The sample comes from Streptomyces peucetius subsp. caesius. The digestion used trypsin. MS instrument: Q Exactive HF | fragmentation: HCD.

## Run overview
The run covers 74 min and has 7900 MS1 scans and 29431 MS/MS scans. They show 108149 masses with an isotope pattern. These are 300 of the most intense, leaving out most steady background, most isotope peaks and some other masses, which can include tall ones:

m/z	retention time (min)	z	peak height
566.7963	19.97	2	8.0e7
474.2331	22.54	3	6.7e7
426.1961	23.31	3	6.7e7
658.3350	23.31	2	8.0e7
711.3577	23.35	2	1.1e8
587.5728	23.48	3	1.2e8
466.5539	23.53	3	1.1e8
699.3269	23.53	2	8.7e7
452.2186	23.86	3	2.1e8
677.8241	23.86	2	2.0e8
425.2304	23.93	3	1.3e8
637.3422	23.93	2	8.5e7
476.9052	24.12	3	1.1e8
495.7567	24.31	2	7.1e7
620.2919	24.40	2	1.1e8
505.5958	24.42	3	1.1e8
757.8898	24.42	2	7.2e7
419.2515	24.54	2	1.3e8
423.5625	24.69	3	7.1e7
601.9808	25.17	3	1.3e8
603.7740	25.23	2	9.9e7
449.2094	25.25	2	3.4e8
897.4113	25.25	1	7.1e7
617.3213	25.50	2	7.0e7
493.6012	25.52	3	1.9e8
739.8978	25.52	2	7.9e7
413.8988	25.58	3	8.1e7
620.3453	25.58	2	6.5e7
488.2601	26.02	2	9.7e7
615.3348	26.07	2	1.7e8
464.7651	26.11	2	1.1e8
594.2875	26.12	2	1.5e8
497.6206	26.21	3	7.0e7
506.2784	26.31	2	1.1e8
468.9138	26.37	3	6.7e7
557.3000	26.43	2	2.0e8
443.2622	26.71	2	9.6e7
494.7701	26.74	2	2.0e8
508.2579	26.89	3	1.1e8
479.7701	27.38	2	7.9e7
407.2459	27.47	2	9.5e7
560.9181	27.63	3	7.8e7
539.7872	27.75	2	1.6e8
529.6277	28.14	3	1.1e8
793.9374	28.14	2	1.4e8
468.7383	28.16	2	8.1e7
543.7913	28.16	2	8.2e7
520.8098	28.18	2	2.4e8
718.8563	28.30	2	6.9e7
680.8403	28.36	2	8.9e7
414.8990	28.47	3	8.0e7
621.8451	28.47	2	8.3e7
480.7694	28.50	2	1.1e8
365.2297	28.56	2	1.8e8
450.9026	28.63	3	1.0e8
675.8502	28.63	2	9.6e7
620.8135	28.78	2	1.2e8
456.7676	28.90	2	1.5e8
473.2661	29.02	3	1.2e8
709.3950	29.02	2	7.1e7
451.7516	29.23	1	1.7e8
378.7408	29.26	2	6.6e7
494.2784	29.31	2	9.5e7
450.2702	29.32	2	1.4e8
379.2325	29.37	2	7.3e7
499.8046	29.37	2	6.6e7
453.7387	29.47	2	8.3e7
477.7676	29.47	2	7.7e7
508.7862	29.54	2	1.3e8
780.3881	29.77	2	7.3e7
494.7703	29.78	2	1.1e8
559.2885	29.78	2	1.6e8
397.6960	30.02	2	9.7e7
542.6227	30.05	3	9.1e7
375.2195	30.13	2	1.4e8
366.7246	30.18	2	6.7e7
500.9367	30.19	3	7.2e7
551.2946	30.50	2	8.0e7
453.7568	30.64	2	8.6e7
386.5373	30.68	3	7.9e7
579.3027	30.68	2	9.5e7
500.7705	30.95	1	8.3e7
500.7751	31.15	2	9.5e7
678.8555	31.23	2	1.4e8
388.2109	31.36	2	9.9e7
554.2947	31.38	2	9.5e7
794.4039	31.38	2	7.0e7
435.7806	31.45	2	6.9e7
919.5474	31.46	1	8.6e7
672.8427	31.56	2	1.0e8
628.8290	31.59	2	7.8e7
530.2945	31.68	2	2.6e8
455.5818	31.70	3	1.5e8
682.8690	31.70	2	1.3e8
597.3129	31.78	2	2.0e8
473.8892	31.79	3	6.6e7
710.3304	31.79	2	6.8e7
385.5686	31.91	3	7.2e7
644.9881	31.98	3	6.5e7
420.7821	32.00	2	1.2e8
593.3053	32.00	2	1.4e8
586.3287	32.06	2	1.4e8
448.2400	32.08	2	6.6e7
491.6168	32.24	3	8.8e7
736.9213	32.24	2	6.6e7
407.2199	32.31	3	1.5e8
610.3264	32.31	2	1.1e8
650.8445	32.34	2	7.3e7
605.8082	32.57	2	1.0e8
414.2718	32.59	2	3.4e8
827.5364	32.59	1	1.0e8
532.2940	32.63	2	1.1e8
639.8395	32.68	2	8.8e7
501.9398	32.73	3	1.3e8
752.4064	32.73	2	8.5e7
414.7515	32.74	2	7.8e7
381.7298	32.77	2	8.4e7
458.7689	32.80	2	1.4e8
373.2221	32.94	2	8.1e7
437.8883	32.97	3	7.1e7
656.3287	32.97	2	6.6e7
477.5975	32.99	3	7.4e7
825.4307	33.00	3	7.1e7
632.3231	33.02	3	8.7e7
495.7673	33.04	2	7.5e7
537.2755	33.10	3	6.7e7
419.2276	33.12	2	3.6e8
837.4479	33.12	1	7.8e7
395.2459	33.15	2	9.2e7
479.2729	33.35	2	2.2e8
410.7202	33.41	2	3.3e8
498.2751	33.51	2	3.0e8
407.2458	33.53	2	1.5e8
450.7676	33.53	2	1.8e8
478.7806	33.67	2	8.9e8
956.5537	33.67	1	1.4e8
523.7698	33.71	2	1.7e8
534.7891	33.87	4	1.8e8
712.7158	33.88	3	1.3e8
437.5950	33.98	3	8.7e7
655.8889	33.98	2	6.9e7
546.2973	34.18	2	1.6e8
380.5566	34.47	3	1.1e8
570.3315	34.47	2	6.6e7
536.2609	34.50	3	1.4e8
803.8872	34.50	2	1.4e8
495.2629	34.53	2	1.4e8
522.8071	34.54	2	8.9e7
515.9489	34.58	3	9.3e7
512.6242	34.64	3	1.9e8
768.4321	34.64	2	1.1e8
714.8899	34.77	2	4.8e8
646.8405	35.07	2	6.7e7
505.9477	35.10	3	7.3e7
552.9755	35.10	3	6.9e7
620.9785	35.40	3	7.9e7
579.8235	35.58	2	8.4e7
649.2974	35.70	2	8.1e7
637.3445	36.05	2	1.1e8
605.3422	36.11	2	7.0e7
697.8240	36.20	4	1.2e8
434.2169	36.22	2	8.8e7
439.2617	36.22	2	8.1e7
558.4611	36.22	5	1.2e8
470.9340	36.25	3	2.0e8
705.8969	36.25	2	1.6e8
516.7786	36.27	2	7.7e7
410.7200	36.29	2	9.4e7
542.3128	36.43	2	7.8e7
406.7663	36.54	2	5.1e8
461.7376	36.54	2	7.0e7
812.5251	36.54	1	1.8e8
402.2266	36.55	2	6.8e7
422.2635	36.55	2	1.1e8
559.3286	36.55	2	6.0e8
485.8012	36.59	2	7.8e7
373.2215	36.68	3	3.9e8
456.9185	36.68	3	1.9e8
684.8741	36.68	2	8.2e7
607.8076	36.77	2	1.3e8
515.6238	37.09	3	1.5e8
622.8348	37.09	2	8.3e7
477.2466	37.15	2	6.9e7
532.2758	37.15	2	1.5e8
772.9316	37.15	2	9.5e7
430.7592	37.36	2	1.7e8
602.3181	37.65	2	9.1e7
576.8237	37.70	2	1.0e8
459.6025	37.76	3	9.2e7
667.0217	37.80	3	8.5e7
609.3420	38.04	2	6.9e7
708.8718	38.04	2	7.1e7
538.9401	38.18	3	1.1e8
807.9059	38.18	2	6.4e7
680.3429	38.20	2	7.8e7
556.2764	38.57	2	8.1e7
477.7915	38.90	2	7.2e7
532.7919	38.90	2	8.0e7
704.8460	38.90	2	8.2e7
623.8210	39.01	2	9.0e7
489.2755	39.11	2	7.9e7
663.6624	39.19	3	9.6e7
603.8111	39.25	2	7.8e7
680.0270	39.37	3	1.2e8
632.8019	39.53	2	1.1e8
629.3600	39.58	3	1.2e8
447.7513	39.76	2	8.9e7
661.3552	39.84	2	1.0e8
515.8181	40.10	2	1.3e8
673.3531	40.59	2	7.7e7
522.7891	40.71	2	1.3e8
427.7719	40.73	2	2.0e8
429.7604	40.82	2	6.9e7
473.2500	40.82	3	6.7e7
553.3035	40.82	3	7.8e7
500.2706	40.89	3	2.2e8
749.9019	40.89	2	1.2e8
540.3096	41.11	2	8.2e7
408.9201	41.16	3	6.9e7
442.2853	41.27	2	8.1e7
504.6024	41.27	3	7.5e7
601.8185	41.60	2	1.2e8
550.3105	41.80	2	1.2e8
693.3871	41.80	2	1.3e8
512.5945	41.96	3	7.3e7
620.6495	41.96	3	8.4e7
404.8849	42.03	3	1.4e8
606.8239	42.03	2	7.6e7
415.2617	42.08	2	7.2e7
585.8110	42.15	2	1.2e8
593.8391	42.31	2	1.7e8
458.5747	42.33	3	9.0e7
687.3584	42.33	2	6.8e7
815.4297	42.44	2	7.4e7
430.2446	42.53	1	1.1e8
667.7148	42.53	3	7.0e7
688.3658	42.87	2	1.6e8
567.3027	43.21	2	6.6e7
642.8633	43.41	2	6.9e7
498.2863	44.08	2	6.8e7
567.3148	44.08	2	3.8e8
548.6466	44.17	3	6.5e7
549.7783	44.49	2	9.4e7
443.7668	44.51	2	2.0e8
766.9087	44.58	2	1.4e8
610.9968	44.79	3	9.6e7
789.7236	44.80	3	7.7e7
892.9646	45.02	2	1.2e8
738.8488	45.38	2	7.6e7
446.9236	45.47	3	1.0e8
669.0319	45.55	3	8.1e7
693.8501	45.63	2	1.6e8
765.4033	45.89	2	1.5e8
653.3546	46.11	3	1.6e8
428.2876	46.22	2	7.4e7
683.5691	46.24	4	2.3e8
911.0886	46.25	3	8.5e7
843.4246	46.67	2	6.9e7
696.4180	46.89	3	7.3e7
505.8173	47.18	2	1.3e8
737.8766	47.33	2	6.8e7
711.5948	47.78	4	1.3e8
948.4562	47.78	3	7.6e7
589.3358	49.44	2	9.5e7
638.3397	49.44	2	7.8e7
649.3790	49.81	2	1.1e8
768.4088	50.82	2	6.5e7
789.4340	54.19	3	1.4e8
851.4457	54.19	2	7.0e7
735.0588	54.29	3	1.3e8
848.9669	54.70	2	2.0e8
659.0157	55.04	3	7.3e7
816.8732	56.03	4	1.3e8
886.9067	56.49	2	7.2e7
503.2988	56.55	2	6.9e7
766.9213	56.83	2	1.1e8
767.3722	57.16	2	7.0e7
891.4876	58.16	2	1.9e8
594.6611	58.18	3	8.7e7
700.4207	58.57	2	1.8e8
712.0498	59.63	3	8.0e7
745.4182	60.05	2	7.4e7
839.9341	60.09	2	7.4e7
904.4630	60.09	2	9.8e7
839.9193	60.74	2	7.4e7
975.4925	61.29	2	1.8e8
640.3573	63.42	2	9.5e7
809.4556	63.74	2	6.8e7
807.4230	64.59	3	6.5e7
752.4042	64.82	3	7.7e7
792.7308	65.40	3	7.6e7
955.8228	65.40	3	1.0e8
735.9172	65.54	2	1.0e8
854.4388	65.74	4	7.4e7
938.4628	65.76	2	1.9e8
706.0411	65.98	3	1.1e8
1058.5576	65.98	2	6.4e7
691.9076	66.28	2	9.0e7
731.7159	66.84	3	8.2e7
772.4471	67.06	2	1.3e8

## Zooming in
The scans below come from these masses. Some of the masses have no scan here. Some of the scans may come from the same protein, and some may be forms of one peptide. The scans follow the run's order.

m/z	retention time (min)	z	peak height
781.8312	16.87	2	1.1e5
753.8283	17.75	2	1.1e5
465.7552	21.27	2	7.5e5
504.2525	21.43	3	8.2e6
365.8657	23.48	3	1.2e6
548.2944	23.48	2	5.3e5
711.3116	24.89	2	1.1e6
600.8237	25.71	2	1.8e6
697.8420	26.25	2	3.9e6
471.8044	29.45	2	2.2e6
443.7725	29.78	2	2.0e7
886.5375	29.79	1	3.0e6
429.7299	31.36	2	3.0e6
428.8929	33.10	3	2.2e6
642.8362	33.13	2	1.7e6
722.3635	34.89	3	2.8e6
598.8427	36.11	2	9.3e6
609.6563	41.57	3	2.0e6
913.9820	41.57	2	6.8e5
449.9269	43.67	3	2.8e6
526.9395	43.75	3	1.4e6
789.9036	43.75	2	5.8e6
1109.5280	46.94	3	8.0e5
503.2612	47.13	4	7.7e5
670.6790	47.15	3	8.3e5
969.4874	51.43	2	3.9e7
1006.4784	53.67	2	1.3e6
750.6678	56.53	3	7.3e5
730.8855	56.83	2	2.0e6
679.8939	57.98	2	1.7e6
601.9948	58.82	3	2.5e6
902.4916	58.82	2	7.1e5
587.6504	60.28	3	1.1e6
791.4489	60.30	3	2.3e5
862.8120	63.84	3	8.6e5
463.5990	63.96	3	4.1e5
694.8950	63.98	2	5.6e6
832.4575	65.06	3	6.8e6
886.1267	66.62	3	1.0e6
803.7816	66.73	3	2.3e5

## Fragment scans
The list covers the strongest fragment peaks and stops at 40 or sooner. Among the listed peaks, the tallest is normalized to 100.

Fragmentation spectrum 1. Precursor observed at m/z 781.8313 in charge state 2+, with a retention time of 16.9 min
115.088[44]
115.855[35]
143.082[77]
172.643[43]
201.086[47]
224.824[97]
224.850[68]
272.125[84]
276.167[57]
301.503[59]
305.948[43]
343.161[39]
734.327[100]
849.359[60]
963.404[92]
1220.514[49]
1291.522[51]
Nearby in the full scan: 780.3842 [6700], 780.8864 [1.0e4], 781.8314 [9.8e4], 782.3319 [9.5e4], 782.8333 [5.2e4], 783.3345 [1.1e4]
Interpreted peaks: 276.17 -> y2 | 734.33 -> y6 | 849.36 -> y7 | 963.40 -> y8 | 143.08 -> b2 | 272.13 -> b3 | 343.16 -> b4 | 115.09 -> a2 | 201.09 -> AE internal
Possible identities:
- AAEAEQNDAEEETR | 0.99

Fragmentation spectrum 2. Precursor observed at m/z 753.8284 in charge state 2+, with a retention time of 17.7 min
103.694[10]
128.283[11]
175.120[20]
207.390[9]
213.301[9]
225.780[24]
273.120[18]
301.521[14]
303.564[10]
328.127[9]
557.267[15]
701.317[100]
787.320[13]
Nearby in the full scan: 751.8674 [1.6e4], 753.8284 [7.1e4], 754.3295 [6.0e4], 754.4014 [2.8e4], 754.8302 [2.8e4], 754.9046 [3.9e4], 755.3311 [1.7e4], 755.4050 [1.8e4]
Interpreted peaks: -
Possible identities: no confident match

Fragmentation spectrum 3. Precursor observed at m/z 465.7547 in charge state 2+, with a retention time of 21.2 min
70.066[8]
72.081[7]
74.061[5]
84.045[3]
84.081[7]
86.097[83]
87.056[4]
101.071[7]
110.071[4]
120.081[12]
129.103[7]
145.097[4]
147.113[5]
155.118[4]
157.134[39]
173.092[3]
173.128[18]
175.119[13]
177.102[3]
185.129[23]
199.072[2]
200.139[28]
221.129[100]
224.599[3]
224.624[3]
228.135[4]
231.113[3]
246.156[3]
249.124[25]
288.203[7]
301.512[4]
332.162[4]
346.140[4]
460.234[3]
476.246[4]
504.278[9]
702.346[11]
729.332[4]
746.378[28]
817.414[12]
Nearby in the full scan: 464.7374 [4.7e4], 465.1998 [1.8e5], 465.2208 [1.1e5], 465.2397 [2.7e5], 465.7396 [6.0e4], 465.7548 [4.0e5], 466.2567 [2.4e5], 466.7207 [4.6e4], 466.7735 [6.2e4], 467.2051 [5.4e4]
Interpreted peaks: 175.12 -> y1 | 288.20 -> y2 | 504.28 -> y4 | 746.38 -> y7 | 817.41 -> y8 | 185.13 -> b2 | 157.13 -> a2 | 84.05 -> imm(E-H2O) | 86.10 -> imm(L/I) | 101.07 -> imm(Q)
Possible identities:
- LAGGQSELR | 0.99

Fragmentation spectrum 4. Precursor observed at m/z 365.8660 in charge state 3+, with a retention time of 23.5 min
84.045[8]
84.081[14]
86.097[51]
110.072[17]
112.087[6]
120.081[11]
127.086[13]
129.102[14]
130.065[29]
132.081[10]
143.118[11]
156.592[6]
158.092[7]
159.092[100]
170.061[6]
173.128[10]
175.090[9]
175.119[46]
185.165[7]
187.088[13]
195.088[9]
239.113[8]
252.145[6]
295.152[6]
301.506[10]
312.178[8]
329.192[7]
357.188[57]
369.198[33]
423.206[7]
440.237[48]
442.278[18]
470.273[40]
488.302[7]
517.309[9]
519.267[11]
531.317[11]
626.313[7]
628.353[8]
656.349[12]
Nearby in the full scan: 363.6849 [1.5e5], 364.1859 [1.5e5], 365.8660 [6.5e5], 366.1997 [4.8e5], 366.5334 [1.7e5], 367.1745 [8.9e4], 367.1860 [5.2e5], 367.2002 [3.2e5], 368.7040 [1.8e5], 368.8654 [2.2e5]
Interpreted peaks: 175.12 -> y1 | 312.18 -> y2 | 156.59 -> y2^2 | 369.20 -> y3 | 440.24 -> y4 | 626.31 -> y5 | 357.19 -> b3 | 470.27 -> b4 | 656.35 -> b5 | 158.09 -> y1-NH3 | 295.15 -> y2-NH3 | 423.21 -> y4-NH3 | 329.19 -> a3 | 442.28 -> a4 | 628.35 -> a5 | 195.09 -> GH internal | 84.05 -> imm(E-H2O) | 86.10 -> imm(L/I) | 110.07 -> imm(H) | 112.09 -> imm(R-NH3) | 159.09 -> imm(W)
Possible identities:
- RAELWAGHR | 0.99

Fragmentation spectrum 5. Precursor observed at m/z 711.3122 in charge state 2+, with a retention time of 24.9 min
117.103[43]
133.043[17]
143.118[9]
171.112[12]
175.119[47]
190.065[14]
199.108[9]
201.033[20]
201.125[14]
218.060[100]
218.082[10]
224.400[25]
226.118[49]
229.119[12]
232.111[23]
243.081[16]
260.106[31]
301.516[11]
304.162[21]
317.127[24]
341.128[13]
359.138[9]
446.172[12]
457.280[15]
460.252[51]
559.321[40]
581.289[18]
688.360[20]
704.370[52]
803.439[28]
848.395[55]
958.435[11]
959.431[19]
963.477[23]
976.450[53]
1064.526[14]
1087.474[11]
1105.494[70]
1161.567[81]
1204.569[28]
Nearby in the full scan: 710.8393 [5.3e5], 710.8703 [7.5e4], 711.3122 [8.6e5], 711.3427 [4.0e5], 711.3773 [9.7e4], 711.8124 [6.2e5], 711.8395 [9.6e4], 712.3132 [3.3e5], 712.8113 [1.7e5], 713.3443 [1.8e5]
Interpreted peaks: 175.12 -> y1 | 304.16 -> y2 | 460.25 -> y4 | 559.32 -> y5 | 688.36 -> y6 | 848.40 -> y7 | 976.45 -> y8 | 1105.49 -> y9 | 1204.57 -> y10 | 218.06 -> b2 | 317.13 -> b3 | 446.17 -> b4 | 958.44 -> y8-H2O | 959.43 -> y8-NH3 | 190.07 -> a2 | 201.13 -> VE-CO internal | 229.12 -> VE internal | 232.11 -> C(cam)V-CO internal | 260.11 -> C(cam)V internal | 133.04 -> imm(C(cam))
Possible identities:
- GC(cam)VEQC(cam)EVGVER | 0.99

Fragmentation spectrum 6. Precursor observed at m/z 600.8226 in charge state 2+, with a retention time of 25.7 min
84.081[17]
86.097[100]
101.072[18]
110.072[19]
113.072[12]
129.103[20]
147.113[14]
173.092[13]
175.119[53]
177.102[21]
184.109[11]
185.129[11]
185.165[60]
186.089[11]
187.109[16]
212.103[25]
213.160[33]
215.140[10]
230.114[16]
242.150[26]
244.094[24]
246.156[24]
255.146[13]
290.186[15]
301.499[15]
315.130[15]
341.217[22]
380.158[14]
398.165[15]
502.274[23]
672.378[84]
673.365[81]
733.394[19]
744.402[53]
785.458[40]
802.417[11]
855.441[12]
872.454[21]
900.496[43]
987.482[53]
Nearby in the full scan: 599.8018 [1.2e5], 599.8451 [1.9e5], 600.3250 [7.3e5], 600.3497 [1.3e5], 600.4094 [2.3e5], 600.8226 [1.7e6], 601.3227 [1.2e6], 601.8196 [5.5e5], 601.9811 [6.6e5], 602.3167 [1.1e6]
Interpreted peaks: -
Possible identities: no reliable match

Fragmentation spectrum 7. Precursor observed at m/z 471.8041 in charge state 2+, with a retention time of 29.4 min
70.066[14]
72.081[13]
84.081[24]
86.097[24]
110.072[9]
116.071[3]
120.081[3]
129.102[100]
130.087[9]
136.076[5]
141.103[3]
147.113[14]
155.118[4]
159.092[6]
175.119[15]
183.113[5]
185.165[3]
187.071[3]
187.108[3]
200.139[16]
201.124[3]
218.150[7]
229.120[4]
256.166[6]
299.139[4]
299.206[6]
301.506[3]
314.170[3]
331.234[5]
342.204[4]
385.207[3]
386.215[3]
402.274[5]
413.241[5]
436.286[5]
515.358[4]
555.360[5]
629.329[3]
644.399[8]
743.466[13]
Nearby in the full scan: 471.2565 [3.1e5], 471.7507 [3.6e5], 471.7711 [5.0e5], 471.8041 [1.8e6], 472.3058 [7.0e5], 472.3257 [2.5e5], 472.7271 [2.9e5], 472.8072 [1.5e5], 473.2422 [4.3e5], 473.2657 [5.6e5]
Interpreted peaks: 147.11 -> y1 | 218.15 -> y2 | 331.23 -> y3 | 402.27 -> y4 | 515.36 -> y5 | 644.40 -> y6 | 743.47 -> y7 | 436.29 -> y8^2 | 200.14 -> b2 | 299.21 -> b3 | 129.10 -> y1-H2O | 130.09 -> y1-NH3 | 201.12 -> y2-NH3 | 183.11 -> b2-NH3 | 256.17 -> ALA internal | 314.17 -> EIA internal | 342.20 -> VEI internal | 413.24 -> VEIA internal | 72.08 -> imm(V) | 84.08 -> imm(K-NH3) | 86.10 -> imm(L/I)
Possible identities:
- AKVEIALAK | 0.99

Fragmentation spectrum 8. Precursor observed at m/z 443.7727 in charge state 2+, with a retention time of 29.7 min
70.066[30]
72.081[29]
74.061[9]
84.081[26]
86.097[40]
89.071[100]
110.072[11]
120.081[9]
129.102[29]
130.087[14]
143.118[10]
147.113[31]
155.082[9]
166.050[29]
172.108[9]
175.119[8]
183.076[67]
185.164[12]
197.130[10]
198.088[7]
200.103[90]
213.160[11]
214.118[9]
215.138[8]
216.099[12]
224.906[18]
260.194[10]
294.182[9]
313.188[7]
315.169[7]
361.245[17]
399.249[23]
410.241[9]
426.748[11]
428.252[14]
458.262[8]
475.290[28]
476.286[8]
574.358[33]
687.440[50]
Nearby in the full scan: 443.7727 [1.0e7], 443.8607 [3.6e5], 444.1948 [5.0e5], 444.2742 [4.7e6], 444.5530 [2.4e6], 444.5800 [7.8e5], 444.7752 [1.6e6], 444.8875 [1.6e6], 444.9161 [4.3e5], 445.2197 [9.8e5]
Interpreted peaks: 147.11 -> y1 | 260.19 -> y2 | 361.25 -> y3 | 475.29 -> y4 | 574.36 -> y5 | 687.44 -> y6 | 200.10 -> b2 | 313.19 -> b3 | 129.10 -> y1-H2O | 130.09 -> y1-NH3 | 458.26 -> y4-NH3 | 399.25 -> y7-H2O^2 | 183.08 -> b2-NH3 | 172.11 -> a2 | 185.16 -> LV-CO internal | 197.13 -> TL-H2O internal | 198.09 -> NT-H2O internal | 213.16 -> LV internal | 214.12 -> VN internal | 215.14 -> TL internal | 216.10 -> NT internal | 315.17 -> VNT internal | 428.25 -> LVNT internal | 72.08 -> imm(V) | 74.06 -> imm(T) | 84.08 -> imm(K-NH3) | 86.10 -> imm(L/I)
Possible identities:
- AQLVNTLK | 0.99

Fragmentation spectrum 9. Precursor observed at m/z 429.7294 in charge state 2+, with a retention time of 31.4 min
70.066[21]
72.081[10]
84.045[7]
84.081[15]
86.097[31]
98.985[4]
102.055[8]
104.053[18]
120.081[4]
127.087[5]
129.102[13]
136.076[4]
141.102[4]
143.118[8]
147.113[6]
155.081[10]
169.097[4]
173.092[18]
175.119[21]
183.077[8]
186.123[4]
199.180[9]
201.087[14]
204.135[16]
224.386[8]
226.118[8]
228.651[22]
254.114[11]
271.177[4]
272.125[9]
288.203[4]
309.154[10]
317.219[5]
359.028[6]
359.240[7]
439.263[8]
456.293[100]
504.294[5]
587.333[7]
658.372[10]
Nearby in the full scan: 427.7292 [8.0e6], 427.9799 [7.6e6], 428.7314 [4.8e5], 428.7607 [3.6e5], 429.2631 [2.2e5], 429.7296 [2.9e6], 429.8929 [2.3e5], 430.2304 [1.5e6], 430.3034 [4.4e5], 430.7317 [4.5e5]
Interpreted peaks: 175.12 -> y1 | 288.20 -> y2 | 359.24 -> y3 | 456.29 -> y4 | 228.65 -> y4^2 | 587.33 -> y5 | 658.37 -> y6 | 201.09 -> b2 | 272.13 -> b3 | 271.18 -> y2-NH3 | 439.26 -> y4-NH3 | 183.08 -> b2-H2O | 254.11 -> b3-H2O | 102.06 -> a1 | 173.09 -> a2 | 141.10 -> PA-CO internal | 169.10 -> PA internal | 70.07 -> imm(P) | 84.05 -> imm(E-H2O) | 86.10 -> imm(L/I) | 104.05 -> imm(M)
Possible identities:
- EAAMPALR | 0.99

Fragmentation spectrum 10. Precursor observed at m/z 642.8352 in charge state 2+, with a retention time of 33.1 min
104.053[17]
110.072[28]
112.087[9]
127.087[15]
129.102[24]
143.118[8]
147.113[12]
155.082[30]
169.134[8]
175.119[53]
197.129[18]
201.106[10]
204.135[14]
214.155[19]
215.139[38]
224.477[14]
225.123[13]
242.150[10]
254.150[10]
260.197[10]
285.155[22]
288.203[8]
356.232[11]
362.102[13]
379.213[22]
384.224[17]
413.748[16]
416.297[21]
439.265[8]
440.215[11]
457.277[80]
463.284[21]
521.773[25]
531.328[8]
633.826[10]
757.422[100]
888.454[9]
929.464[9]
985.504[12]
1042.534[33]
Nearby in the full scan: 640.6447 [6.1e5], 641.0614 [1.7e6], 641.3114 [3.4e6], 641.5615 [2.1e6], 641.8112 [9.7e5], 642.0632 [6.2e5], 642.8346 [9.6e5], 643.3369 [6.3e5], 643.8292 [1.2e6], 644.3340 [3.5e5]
Interpreted peaks: 175.12 -> y1 | 288.20 -> y2 | 416.30 -> y3 | 531.33 -> y4 | 757.42 -> y6 | 379.21 -> y6^2 | 888.45 -> y7 | 985.50 -> y8 | 1042.53 -> y9 | 521.77 -> y9^2 | 225.12 -> b2-H2O | 215.14 -> a2 | 633.83 -> prec-H2O^2 | 127.09 -> GP-CO internal | 155.08 -> GP internal | 104.05 -> imm(M) | 112.09 -> imm(R-NH3)
Possible identities:
- ELGPMPEDKLR | 0.99

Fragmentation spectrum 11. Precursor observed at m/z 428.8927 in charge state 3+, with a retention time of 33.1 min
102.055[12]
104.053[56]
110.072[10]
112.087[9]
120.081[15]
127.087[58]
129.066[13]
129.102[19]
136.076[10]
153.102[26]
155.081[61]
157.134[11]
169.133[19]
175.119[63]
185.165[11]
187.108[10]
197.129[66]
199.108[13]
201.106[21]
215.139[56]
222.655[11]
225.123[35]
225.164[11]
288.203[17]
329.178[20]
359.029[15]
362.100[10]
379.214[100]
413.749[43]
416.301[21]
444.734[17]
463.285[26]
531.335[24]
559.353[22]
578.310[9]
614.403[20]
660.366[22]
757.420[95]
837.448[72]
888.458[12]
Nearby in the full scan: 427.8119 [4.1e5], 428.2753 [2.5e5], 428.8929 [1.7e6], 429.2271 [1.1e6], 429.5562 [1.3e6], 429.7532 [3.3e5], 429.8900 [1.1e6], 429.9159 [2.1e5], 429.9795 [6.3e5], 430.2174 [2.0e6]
Same neutral mass as scan 10, in a different charge state and at about the same time. Recurring here: scan 10's y1, y2, y3, y6, y6^2 and y7.
Interpreted peaks: 175.12 -> y1 | 288.20 -> y2 | 416.30 -> y3 | 660.37 -> y5 | 757.42 -> y6 | 379.21 -> y6^2 | 888.46 -> y7 | 444.73 -> y7^2 | 329.18 -> y8^3 | 578.31 -> y10^2 | 225.12 -> b2-H2O | 102.06 -> a1 | 215.14 -> a2 | 127.09 -> GP-CO internal | 155.08 -> GP internal | 104.05 -> imm(M) | 112.09 -> imm(R-NH3)
Possible identities:
- ELGPMPEDKLR | 0.99

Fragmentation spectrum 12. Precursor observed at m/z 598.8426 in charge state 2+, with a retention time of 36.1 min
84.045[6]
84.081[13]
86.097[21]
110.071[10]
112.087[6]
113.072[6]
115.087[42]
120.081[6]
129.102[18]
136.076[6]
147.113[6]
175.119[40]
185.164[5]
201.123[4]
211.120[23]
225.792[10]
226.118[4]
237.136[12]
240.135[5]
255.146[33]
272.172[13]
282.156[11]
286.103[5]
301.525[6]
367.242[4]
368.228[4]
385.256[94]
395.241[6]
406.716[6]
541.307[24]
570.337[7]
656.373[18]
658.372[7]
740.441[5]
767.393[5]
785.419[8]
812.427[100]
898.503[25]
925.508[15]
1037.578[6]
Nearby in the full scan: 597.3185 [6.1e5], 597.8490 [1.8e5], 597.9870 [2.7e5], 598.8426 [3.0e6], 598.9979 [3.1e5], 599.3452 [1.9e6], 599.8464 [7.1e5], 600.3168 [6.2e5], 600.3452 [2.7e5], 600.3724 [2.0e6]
Interpreted peaks: -
Possible identities: unassigned

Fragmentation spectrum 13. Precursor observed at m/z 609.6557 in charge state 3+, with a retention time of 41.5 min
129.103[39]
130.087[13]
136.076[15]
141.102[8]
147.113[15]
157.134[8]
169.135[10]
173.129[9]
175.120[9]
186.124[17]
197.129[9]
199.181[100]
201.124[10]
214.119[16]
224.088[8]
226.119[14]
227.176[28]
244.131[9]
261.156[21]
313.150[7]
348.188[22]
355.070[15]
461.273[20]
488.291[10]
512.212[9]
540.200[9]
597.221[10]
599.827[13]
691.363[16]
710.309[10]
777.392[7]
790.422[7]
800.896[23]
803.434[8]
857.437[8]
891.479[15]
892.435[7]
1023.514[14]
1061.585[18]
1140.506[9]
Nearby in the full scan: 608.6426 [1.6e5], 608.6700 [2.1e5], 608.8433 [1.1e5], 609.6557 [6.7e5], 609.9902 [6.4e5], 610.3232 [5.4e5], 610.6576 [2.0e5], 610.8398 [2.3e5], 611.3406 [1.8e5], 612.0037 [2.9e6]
Interpreted peaks: 147.11 -> y1 | 261.16 -> y2 | 348.19 -> y3 | 461.27 -> y4 | 691.36 -> y6 | 891.48 -> y8 | 1061.59 -> y10 | 599.83 -> y11^2 | 800.90 -> y15^2 | 857.44 -> y16^2 | 227.18 -> b2 | 129.10 -> y1-H2O | 130.09 -> y1-NH3 | 244.13 -> y2-NH3 | 199.18 -> a2 | 173.13 -> TV-CO internal | 201.12 -> TV internal
Possible identities:
- LLADTDHGLTVTELSNK | 0.99

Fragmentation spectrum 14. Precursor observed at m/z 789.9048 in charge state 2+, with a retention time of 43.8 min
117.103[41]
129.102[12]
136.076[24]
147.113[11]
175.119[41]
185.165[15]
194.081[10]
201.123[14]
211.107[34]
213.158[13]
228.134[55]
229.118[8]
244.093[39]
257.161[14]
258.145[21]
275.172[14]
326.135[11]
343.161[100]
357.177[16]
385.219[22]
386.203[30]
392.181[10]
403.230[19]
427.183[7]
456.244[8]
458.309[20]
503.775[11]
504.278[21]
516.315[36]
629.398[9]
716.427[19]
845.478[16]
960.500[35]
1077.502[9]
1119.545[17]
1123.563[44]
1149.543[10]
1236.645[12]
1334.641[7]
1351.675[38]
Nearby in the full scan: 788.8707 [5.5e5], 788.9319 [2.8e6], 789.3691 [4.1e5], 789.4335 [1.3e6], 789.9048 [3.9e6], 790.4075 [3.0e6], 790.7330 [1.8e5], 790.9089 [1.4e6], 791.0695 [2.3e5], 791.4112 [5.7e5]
Interpreted peaks: 147.11 -> y1 | 275.17 -> y2 | 403.23 -> y3 | 516.32 -> y4 | 629.40 -> y5 | 716.43 -> y6 | 845.48 -> y7 | 960.50 -> y8 | 1123.56 -> y9 | 1236.65 -> y10 | 1351.68 -> y11 | 228.13 -> b2 | 343.16 -> b3 | 456.24 -> b4 | 129.10 -> y1-H2O | 257.16 -> y2-H2O | 258.15 -> y2-NH3 | 385.22 -> y3-H2O | 386.20 -> y3-NH3 | 1334.64 -> y11-NH3 | 211.11 -> b2-NH3 | 326.14 -> b3-NH3 | 201.12 -> SI internal | 229.12 -> DL internal | 244.09 -> QD internal | 357.18 -> QDL internal | 392.18 -> DLY internal | 136.08 -> imm(Y)
Possible identities:
- VQDLYDESILQQK | 0.99

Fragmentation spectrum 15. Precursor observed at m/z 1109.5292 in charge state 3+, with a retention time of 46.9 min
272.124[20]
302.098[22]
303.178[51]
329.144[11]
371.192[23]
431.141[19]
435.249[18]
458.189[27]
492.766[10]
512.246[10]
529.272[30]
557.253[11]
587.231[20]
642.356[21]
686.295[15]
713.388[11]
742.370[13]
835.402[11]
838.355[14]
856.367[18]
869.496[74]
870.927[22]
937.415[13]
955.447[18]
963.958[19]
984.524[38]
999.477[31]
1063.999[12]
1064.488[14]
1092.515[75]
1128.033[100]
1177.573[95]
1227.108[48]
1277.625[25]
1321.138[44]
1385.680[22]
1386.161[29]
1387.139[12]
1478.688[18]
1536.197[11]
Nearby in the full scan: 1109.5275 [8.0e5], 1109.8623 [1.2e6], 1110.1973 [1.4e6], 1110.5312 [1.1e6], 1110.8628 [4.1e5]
Interpreted peaks: -
Possible identities: unassigned

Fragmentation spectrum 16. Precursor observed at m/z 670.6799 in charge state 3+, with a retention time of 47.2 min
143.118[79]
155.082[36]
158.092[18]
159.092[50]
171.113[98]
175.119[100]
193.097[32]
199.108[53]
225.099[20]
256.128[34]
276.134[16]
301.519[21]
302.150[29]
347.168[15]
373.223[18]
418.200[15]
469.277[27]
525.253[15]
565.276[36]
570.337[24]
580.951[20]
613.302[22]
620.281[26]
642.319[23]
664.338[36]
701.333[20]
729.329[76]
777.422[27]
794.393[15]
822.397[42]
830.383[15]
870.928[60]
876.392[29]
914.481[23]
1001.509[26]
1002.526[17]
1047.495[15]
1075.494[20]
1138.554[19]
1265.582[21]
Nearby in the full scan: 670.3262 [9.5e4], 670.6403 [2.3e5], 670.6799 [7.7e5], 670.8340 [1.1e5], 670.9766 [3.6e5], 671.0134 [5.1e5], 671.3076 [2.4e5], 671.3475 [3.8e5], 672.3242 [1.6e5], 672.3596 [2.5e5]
Interpreted peaks: 175.12 -> y1 | 347.17 -> y3 | 418.20 -> y4 | 565.28 -> y5 | 664.34 -> y6 | 777.42 -> y7 | 914.48 -> y8 | 1001.51 -> y9 | 1138.55 -> y10 | 613.30 -> y11^2 | 822.40 -> y15^2 | 870.93 -> y16^2 | 580.95 -> y16^3 | 171.11 -> b2 | 158.09 -> y1-NH3 | 143.12 -> a2 | 155.08 -> PG internal | 225.10 -> SH internal | 276.13 -> FAG internal | 302.15 -> PGF internal
Possible identities:
- AVVPGFVDSHSHLVFAGDR | 0.99

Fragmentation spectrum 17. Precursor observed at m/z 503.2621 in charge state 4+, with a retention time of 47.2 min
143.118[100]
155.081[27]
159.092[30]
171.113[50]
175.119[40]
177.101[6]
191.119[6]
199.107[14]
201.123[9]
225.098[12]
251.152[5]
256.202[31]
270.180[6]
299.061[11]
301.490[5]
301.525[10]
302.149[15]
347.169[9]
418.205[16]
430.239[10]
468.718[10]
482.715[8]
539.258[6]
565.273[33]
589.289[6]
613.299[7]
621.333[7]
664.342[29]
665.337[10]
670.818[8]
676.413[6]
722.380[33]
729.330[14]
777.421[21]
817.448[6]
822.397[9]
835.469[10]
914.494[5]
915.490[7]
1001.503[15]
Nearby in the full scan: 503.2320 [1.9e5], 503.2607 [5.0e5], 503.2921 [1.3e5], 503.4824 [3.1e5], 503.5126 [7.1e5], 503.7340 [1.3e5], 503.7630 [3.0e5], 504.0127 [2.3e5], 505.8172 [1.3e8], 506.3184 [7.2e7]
The same neutral mass as scan 16, in a different charge state and at about the same time. Recurring here: scan 16's y4, y5, y6, y7, y8, y9, y11^2 and y15^2.
Interpreted peaks: 175.12 -> y1 | 347.17 -> y3 | 418.21 -> y4 | 565.27 -> y5 | 664.34 -> y6 | 777.42 -> y7 | 914.49 -> y8 | 1001.50 -> y9 | 613.30 -> y11^2 | 670.82 -> y12^2 | 822.40 -> y15^2 | 171.11 -> b2 | 270.18 -> b3 | 143.12 -> a2 | 155.08 -> PG internal | 225.10 -> SH internal | 251.15 -> HL internal | 302.15 -> PGF internal
Possible identities:
- AVVPGFVDSHSHLVFAGDR | 0.99

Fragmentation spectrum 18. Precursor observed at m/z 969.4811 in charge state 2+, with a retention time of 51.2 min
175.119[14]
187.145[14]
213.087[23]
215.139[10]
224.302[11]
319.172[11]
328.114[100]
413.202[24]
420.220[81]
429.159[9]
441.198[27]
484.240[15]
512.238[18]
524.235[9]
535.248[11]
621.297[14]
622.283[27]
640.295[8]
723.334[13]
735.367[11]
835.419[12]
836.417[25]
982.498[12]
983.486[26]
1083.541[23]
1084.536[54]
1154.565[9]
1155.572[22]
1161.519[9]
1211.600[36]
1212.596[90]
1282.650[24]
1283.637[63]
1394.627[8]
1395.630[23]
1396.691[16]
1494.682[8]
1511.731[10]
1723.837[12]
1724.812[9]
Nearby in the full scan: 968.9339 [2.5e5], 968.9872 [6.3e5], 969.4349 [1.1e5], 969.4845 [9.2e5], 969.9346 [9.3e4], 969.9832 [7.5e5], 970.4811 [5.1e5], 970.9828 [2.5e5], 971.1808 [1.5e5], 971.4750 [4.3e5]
Interpreted peaks: -
Possible identities: no peptide assigned
A peptide near this m/z would explain some peaks: ITPDDLAGATFTISNTGSR, 2+, precursor 968.99. Ions: 175.12 -> y1 | 215.14 -> b2 | 319.17 -> y3 | 420.22 -> y4 | 621.30 -> y6 | 982.50 -> y9 | 1083.54 -> y10 | 1211.60 -> y12

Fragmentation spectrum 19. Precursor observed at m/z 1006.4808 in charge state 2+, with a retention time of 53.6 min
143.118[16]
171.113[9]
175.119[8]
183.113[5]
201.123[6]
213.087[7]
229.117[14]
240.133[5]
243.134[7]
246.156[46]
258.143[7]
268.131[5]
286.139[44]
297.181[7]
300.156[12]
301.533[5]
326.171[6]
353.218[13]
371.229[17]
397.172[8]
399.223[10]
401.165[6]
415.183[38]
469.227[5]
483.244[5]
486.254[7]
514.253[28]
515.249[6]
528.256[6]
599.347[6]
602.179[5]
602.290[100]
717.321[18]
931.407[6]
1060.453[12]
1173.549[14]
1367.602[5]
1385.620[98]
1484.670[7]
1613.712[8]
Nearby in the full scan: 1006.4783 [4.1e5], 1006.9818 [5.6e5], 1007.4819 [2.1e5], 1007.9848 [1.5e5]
Interpreted peaks: 175.12 -> y1 | 246.16 -> y2 | 602.29 -> y6 | 717.32 -> y7 | 931.41 -> y9 | 1060.45 -> y10 | 1173.55 -> y11 | 1385.62 -> y13 | 1484.67 -> y14 | 1613.71 -> y15 | 229.12 -> b2 | 286.14 -> b3 | 399.22 -> b4 | 528.26 -> b5 | 1367.60 -> y13-H2O | 268.13 -> b3-H2O | 201.12 -> a2 | 258.14 -> a3 | 371.23 -> a4 | 143.12 -> GI-CO internal | 171.11 -> GI internal | 213.09 -> PD internal | 243.13 -> IE internal | 300.16 -> GIE internal | 326.17 -> EVP internal | 415.18 -> DGIE internal
Possible identities:
- IDGIEVPDIEVDDPSGDAR | 0.99

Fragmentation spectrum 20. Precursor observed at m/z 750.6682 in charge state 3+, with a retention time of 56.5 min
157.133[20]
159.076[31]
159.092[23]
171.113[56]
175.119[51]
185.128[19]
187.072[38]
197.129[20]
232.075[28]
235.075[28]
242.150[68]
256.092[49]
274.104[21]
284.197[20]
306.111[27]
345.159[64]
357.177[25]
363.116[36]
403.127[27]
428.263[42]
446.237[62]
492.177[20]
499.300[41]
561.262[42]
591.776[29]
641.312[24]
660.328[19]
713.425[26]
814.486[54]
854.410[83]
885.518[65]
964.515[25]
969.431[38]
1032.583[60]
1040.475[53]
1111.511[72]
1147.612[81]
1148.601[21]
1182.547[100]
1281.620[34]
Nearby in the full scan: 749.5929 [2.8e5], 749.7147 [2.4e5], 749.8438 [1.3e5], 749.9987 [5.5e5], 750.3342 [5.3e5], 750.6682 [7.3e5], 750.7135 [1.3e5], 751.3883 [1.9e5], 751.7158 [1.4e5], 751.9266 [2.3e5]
Interpreted peaks: 175.12 -> y1 | 446.24 -> y4 | 561.26 -> y5 | 660.33 -> y6 | 854.41 -> y8 | 969.43 -> y9 | 1040.48 -> y10 | 1111.51 -> y11 | 1182.55 -> y12 | 591.78 -> y12^2 | 1281.62 -> y13 | 641.31 -> y13^2 | 187.07 -> b2 | 274.10 -> b3 | 492.18 -> b5 | 256.09 -> b3-H2O | 403.13 -> b4-H2O | 159.08 -> a2 | 157.13 -> AL-CO internal | 171.11 -> VA internal | 185.13 -> AL internal | 232.08 -> C(cam)A internal | 235.08 -> SM(ox) internal | 242.15 -> VAA internal | 284.20 -> ALV internal | 306.11 -> ASM(ox) internal | 345.16 -> C(cam)AL internal | 357.18 -> VDAA internal | 363.12 -> AMC(cam) internal
Possible identities:
- DASM(ox)AMC(cam)ALVAAADGHVDAAER isolated at M+2 | 0.95

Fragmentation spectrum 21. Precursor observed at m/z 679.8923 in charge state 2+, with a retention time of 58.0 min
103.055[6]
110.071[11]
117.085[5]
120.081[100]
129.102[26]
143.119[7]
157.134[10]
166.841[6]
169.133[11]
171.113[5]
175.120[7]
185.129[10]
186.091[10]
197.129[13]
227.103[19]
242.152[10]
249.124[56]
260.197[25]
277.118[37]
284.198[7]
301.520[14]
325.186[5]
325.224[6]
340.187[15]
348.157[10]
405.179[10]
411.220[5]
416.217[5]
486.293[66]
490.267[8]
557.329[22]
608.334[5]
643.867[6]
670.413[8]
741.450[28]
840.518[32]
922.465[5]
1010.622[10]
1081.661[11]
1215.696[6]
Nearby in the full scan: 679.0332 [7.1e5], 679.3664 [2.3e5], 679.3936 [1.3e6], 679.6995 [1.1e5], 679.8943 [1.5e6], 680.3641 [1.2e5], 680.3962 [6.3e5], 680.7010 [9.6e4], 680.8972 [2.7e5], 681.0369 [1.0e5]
Interpreted peaks: -
Possible identities: unknown

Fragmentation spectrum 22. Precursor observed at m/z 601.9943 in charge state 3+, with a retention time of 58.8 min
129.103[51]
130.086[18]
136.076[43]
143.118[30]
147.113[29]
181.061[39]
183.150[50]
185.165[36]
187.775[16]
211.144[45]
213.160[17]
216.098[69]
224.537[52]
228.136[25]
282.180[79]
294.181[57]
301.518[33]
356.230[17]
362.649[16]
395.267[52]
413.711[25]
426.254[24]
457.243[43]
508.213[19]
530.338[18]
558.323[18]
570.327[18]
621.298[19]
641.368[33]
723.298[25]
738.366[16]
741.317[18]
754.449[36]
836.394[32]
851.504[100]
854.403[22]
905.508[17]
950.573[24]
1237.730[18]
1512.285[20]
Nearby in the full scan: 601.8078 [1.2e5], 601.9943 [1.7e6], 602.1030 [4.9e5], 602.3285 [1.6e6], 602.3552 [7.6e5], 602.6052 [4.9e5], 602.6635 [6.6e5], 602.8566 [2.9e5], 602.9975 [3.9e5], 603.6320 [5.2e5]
Interpreted peaks: 147.11 -> y1 | 294.18 -> y2 | 457.24 -> y3 | 570.33 -> y4 | 641.37 -> y5 | 754.45 -> y6 | 851.50 -> y7 | 426.25 -> y7^2 | 950.57 -> y8 | 216.10 -> b2 | 741.32 -> b7 | 854.40 -> b8 | 129.10 -> y1-H2O | 130.09 -> y1-NH3 | 723.30 -> b7-H2O | 362.65 -> b7-NH3^2 | 836.39 -> b8-H2O | 183.15 -> PL-CO internal | 185.17 -> IV-CO internal | 211.14 -> PL internal | 213.16 -> IV internal | 282.18 -> PLA internal | 395.27 -> PLAL internal | 136.08 -> imm(Y)
Possible identities:
- SQETGHTIVPLALYFK | 0.99

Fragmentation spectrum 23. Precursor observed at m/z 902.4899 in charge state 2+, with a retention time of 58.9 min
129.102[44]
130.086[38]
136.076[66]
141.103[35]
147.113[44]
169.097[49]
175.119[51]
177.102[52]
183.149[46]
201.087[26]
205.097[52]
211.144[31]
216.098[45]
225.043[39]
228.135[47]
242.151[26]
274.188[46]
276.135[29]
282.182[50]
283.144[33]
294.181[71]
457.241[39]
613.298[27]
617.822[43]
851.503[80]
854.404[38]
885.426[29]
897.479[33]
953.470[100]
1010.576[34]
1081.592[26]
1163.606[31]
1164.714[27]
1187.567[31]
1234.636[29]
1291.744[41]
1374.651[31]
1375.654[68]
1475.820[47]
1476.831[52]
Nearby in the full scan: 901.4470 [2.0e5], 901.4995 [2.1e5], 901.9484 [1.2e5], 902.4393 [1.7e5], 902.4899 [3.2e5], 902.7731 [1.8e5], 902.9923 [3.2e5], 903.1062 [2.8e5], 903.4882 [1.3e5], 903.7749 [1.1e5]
The same neutral mass as scan 22, in a different charge state and at about the same time. Recurring here: scan 22's b2, b8, y1, y2, y3 and y7.
Interpreted peaks: 147.11 -> y1 | 294.18 -> y2 | 457.24 -> y3 | 851.50 -> y7 | 1164.71 -> y10 | 216.10 -> b2 | 854.40 -> b8 | 953.47 -> b9 | 1163.61 -> b11 | 1234.64 -> b12 | 617.82 -> b12^2 | 129.10 -> y1-H2O | 130.09 -> y1-NH3 | 282.18 -> PLA internal | 136.08 -> imm(Y)
Possible identities:
- SQETGHTIVPLALYFK | 0.99

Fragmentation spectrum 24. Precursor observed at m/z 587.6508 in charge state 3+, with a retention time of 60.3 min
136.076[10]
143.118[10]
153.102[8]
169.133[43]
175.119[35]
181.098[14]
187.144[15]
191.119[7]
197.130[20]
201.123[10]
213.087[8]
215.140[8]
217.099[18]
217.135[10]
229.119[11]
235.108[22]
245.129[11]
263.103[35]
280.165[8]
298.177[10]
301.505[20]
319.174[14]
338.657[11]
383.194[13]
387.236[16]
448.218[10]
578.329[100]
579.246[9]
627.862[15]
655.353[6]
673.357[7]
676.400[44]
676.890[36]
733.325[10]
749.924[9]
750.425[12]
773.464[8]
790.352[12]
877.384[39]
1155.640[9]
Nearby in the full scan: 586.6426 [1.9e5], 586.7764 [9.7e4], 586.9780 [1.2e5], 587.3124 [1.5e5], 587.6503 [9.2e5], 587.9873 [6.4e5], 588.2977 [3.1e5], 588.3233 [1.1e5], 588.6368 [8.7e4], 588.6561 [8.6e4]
Interpreted peaks: 175.12 -> y1 | 773.46 -> y6 | 387.24 -> y6^2 | 1155.64 -> y10 | 578.33 -> y10^2 | 627.86 -> y11^2 | 749.92 -> y13^2 | 263.10 -> b2 | 235.11 -> a2 | 169.13 -> PV-CO internal | 197.13 -> PV internal | 201.12 -> VT internal | 217.14 -> FP-CO internal | 245.13 -> FP internal | 383.19 -> PVAD internal | 750.43 -> y13^2 M+1
Possible identities:
- FDFPVPVADVTELRR | 0.90

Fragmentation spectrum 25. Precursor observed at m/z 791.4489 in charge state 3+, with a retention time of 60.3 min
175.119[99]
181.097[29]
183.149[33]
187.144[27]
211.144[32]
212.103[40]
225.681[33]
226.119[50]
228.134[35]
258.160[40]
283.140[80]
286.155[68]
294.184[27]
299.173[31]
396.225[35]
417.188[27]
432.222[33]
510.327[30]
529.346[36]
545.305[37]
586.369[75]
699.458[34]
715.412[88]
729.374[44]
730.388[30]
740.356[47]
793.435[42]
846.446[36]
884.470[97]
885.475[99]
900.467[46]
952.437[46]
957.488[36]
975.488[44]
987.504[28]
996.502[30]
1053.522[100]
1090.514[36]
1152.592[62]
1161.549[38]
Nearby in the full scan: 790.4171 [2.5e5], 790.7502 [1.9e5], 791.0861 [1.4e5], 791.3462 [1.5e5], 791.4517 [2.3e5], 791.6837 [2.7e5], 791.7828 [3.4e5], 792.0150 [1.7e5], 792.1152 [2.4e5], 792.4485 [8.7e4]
Interpreted peaks: -
Possible identities: unassigned

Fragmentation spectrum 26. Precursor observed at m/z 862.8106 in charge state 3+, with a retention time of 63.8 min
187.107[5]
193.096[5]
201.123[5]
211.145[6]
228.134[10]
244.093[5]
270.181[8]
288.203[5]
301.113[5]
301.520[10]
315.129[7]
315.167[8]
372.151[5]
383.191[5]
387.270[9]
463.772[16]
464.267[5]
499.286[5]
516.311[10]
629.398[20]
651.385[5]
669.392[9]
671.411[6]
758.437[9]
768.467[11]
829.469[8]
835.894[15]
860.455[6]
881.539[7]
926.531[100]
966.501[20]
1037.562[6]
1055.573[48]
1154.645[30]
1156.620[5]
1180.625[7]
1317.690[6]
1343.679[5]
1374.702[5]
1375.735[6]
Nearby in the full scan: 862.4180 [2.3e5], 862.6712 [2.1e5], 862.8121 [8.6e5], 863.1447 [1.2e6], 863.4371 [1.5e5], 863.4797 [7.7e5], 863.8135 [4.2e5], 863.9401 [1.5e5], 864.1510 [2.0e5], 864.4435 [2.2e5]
Interpreted peaks: 288.20 -> y2 | 270.18 -> b3 | 499.29 -> b5 | 669.39 -> b7 | 768.47 -> b8 | 881.54 -> b9 | 651.39 -> b7-H2O
Possible identities:
- AVVQTGIVIAGADGYVEPAELEIIR isolated at M+3 | 0.85

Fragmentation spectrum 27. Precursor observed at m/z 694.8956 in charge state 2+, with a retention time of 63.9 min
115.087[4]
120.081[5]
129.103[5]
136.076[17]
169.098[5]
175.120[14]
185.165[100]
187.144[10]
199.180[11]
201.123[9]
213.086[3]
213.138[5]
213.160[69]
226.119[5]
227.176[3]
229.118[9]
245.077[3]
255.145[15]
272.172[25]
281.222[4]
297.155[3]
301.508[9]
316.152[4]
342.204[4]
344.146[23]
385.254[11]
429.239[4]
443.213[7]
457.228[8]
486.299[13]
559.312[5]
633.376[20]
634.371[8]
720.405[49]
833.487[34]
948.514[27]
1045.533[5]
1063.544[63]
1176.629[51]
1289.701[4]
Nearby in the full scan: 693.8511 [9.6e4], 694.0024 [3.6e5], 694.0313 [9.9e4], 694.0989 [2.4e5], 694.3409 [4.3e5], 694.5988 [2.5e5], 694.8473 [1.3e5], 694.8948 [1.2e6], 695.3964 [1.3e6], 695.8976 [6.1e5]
Interpreted peaks: 175.12 -> y1 | 272.17 -> y2 | 385.25 -> y3 | 486.30 -> y4 | 633.38 -> y5 | 720.41 -> y6 | 833.49 -> y7 | 948.51 -> y8 | 1063.54 -> y9 | 1176.63 -> y10 | 1289.70 -> y11 | 213.16 -> b2 | 255.15 -> y2-NH3 | 1045.53 -> y9-H2O | 185.17 -> a2 | 199.18 -> LI-CO internal | 201.12 -> LS internal | 227.18 -> LI internal | 229.12 -> ID internal | 316.15 -> DLS internal | 342.20 -> LID internal | 344.15 -> IDD internal | 457.23 -> LIDD internal | 120.08 -> imm(F)
Possible identities:
- VLIDDLSFTLPR | 0.99

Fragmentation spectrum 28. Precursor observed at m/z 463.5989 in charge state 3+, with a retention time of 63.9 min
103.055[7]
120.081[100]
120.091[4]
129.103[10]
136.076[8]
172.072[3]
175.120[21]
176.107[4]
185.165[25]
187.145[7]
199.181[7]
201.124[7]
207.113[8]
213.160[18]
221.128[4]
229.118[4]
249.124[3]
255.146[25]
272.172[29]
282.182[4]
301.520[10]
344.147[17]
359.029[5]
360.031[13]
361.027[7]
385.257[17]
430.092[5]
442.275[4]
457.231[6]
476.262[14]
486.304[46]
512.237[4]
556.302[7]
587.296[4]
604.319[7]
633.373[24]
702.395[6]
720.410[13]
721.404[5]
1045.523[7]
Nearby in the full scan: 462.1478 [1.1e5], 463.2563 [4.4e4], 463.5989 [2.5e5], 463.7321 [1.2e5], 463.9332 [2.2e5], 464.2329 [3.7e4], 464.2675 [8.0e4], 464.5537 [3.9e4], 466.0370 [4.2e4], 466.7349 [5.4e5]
Same neutral mass as scan 27, at another charge and at about the same time. The peaks in common include scan 27's b2, y1, y2, y3, y4, y5 and y6.
Interpreted peaks: 175.12 -> y1 | 272.17 -> y2 | 385.26 -> y3 | 486.30 -> y4 | 633.37 -> y5 | 720.41 -> y6 | 213.16 -> b2 | 556.30 -> b5 | 255.15 -> y2-NH3 | 702.40 -> y6-H2O | 185.17 -> a2 | 201.12 -> LS internal | 221.13 -> FT-CO internal | 229.12 -> ID internal | 249.12 -> FT internal | 344.15 -> IDD internal | 457.23 -> LIDD internal | 120.08 -> imm(F)
Possible identities:
- VLIDDLSFTLPR | 0.99

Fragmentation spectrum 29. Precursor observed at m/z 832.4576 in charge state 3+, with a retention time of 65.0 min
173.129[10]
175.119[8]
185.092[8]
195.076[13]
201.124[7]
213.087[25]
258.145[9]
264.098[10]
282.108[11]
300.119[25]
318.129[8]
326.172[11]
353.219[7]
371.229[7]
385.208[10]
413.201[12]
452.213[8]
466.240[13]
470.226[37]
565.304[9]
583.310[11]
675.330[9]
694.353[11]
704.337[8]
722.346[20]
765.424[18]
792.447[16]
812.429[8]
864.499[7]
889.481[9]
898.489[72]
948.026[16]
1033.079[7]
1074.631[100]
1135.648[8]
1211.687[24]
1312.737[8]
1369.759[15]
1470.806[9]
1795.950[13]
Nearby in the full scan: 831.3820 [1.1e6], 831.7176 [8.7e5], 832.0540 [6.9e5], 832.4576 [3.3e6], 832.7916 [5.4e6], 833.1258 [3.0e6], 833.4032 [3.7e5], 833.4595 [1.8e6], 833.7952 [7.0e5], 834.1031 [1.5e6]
Interpreted peaks: 175.12 -> y1 | 466.24 -> y4 | 565.30 -> y5 | 765.42 -> y7 | 864.50 -> y8 | 1074.63 -> y10 | 1211.69 -> y11 | 1312.74 -> y12 | 1369.76 -> y13 | 1470.81 -> y14 | 792.45 -> y15^2 | 898.49 -> y17^2 | 948.03 -> y18^2 | 1033.08 -> y20^2 | 318.13 -> b3 | 889.48 -> y17-H2O^2 | 213.09 -> b2-H2O | 300.12 -> b3-H2O | 413.20 -> b4-H2O | 470.23 -> b5-H2O | 583.31 -> b6-H2O | 173.13 -> SL-CO internal | 201.12 -> SL internal | 258.15 -> SLG internal | 326.17 -> PDL internal | 371.23 -> SLGL internal
Possible identities:
- ETSLGLVPDLTGTHPLVSLVGYAR | 0.99

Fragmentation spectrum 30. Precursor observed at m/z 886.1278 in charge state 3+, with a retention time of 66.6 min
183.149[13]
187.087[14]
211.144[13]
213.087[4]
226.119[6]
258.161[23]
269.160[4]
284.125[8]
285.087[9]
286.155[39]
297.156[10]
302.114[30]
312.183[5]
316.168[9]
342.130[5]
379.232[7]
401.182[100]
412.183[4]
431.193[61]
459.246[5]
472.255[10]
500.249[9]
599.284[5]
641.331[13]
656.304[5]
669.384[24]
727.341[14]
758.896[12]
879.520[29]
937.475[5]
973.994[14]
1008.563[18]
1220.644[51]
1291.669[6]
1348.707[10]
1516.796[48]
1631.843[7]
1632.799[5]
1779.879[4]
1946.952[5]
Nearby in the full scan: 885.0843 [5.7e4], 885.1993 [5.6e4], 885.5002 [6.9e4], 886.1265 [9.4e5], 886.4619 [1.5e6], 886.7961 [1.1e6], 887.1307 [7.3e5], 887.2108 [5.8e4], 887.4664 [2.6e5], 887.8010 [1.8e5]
Interpreted peaks: 312.18 -> y2 | 459.25 -> y3 | 669.38 -> y5 | 879.52 -> y7 | 1008.56 -> y8 | 1220.64 -> y10 | 1291.67 -> y11 | 1348.71 -> y12 | 1516.80 -> y14 | 758.90 -> y14^2 | 973.99 -> y18^2 | 286.16 -> b2 | 401.18 -> b3 | 500.25 -> b4 | 258.16 -> a2 | 472.26 -> a4 | 183.15 -> PL-CO internal | 211.14 -> PL internal | 213.09 -> DP internal | 226.12 -> PAG internal | 284.13 -> DPA internal | 297.16 -> PAGA internal | 302.11 -> WD internal | 316.17 -> PAF internal | 342.13 -> PDE internal | 379.23 -> PLPA internal | 431.19 -> PAFD internal | 599.28 -> PAFDPA internal | 641.33 -> PLPAFD internal
Possible identities:
- VWDVPLPAFDPAGAPDEPLPLFHR | 0.99

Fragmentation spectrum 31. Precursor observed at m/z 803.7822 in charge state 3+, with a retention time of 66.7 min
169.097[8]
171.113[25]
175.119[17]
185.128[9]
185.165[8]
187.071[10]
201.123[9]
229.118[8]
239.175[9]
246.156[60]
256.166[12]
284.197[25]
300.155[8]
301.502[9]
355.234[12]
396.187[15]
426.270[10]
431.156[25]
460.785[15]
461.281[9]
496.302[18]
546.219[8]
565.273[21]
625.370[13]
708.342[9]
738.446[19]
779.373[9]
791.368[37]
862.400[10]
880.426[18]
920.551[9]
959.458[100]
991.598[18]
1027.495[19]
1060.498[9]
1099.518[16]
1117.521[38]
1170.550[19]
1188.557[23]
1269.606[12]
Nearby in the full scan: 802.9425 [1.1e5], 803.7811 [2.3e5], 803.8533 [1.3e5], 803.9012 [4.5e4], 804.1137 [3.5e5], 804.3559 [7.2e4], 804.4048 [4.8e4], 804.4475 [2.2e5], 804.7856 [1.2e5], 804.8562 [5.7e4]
Interpreted peaks: 175.12 -> y1 | 246.16 -> y2 | 565.27 -> y5 | 791.37 -> y7 | 396.19 -> y7^2 | 862.40 -> y8 | 959.46 -> y9 | 1060.50 -> y10 | 1117.52 -> y11 | 1188.56 -> y12 | 171.11 -> b2 | 284.20 -> b3 | 355.23 -> b4 | 625.37 -> b7 | 738.45 -> b8 | 1099.52 -> y11-H2O | 1170.55 -> y12-H2O | 920.55 -> b10-H2O | 991.60 -> b11-H2O | 169.10 -> PA internal | 185.13 -> AL internal | 187.07 -> EG internal | 201.12 -> LS internal | 256.17 -> ALA internal | 546.22 -> PEGFD internal
Possible identities:
- VALAQAALLSALVAGTPAPEGFDAR | 0.90

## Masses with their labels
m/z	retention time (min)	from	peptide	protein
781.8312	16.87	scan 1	AAEAEQNDAEEETR	-
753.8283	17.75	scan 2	unknown	-
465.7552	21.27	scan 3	LAGGQSELR	-
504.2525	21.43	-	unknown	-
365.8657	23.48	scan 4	RAELWAGHR	-
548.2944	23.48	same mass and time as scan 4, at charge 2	RAELWAGHR	-
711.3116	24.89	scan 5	GC(cam)VEQC(cam)EVGVER	-
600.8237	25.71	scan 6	unknown	-
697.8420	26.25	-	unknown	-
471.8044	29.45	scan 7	AKVEIALAK	smpB
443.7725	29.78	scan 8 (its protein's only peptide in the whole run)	AQLVNTLK	TerB family tellurite resistance protein (A0ABY6IIB9) (rests on one peptide)
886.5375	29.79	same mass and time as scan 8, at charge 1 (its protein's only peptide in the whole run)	AQLVNTLK	TerB family tellurite resistance protein (A0ABY6IIB9) (rests on one peptide)
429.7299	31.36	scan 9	EAAMPALR	Helix-turn-helix domain-containing protein (A0ABY6I9C6)
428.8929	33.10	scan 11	ELGPMPEDKLR	-
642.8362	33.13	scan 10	ELGPMPEDKLR	-
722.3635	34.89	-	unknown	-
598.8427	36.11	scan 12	unknown	-
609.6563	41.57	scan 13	LLADTDHGLTVTELSNK	Helix-turn-helix domain-containing protein (A0ABY6I9C6)
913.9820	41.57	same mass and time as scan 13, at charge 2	LLADTDHGLTVTELSNK	Helix-turn-helix domain-containing protein (A0ABY6I9C6)
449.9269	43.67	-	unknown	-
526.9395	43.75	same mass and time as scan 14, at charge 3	VQDLYDESILQQK	-
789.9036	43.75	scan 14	VQDLYDESILQQK	-
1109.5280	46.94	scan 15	unknown	-
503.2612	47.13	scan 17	AVVPGFVDSHSHLVFAGDR	-
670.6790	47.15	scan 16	AVVPGFVDSHSHLVFAGDR	-
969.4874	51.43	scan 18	unknown	-
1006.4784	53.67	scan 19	IDGIEVPDIEVDDPSGDAR	-
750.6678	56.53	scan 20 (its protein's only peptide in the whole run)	DASM(ox)AMC(cam)ALVAAADGHVDAAER isolated at M+2	TerB family tellurite resistance protein (A0ABY6IIB9) (rests on one peptide)
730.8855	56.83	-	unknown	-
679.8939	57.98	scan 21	unknown	-
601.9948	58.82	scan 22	SQETGHTIVPLALYFK	smpB
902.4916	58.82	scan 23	SQETGHTIVPLALYFK	smpB
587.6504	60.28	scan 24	FDFPVPVADVTELRR	-
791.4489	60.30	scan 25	unknown	-
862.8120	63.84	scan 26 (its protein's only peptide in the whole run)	AVVQTGIVIAGADGYVEPAELEIIR isolated at M+3	TerB family tellurite resistance protein (A0ABY6IIB9) (rests on one peptide)
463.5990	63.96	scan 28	VLIDDLSFTLPR	-
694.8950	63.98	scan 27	VLIDDLSFTLPR	-
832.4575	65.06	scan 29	ETSLGLVPDLTGTHPLVSLVGYAR	-
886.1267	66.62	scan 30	VWDVPLPAFDPAGAPDEPLPLFHR	-
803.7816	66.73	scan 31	VALAQAALLSALVAGTPAPEGFDAR	-

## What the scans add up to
- Scans 7, 22 and 23: 2 peptides of SsrA-binding protein (smpB, A0ABY6I5X4). These scans cover residues 99-114 and 118-126 of its 159 residues.
- Scans 8, 20 and 26: 3 peptides of TerB family tellurite resistance protein (OGH68_34355, A0ABY6IIB9). These scans cover residues 45-52, 69-90 and 149-173 of its 188 residues.
- Scans 9 and 13: 2 peptides of Helix-turn-helix domain-containing protein (OGH68_13330, A0ABY6I9C6). These scans cover residues 18-34 and 82-89 of its 213 residues.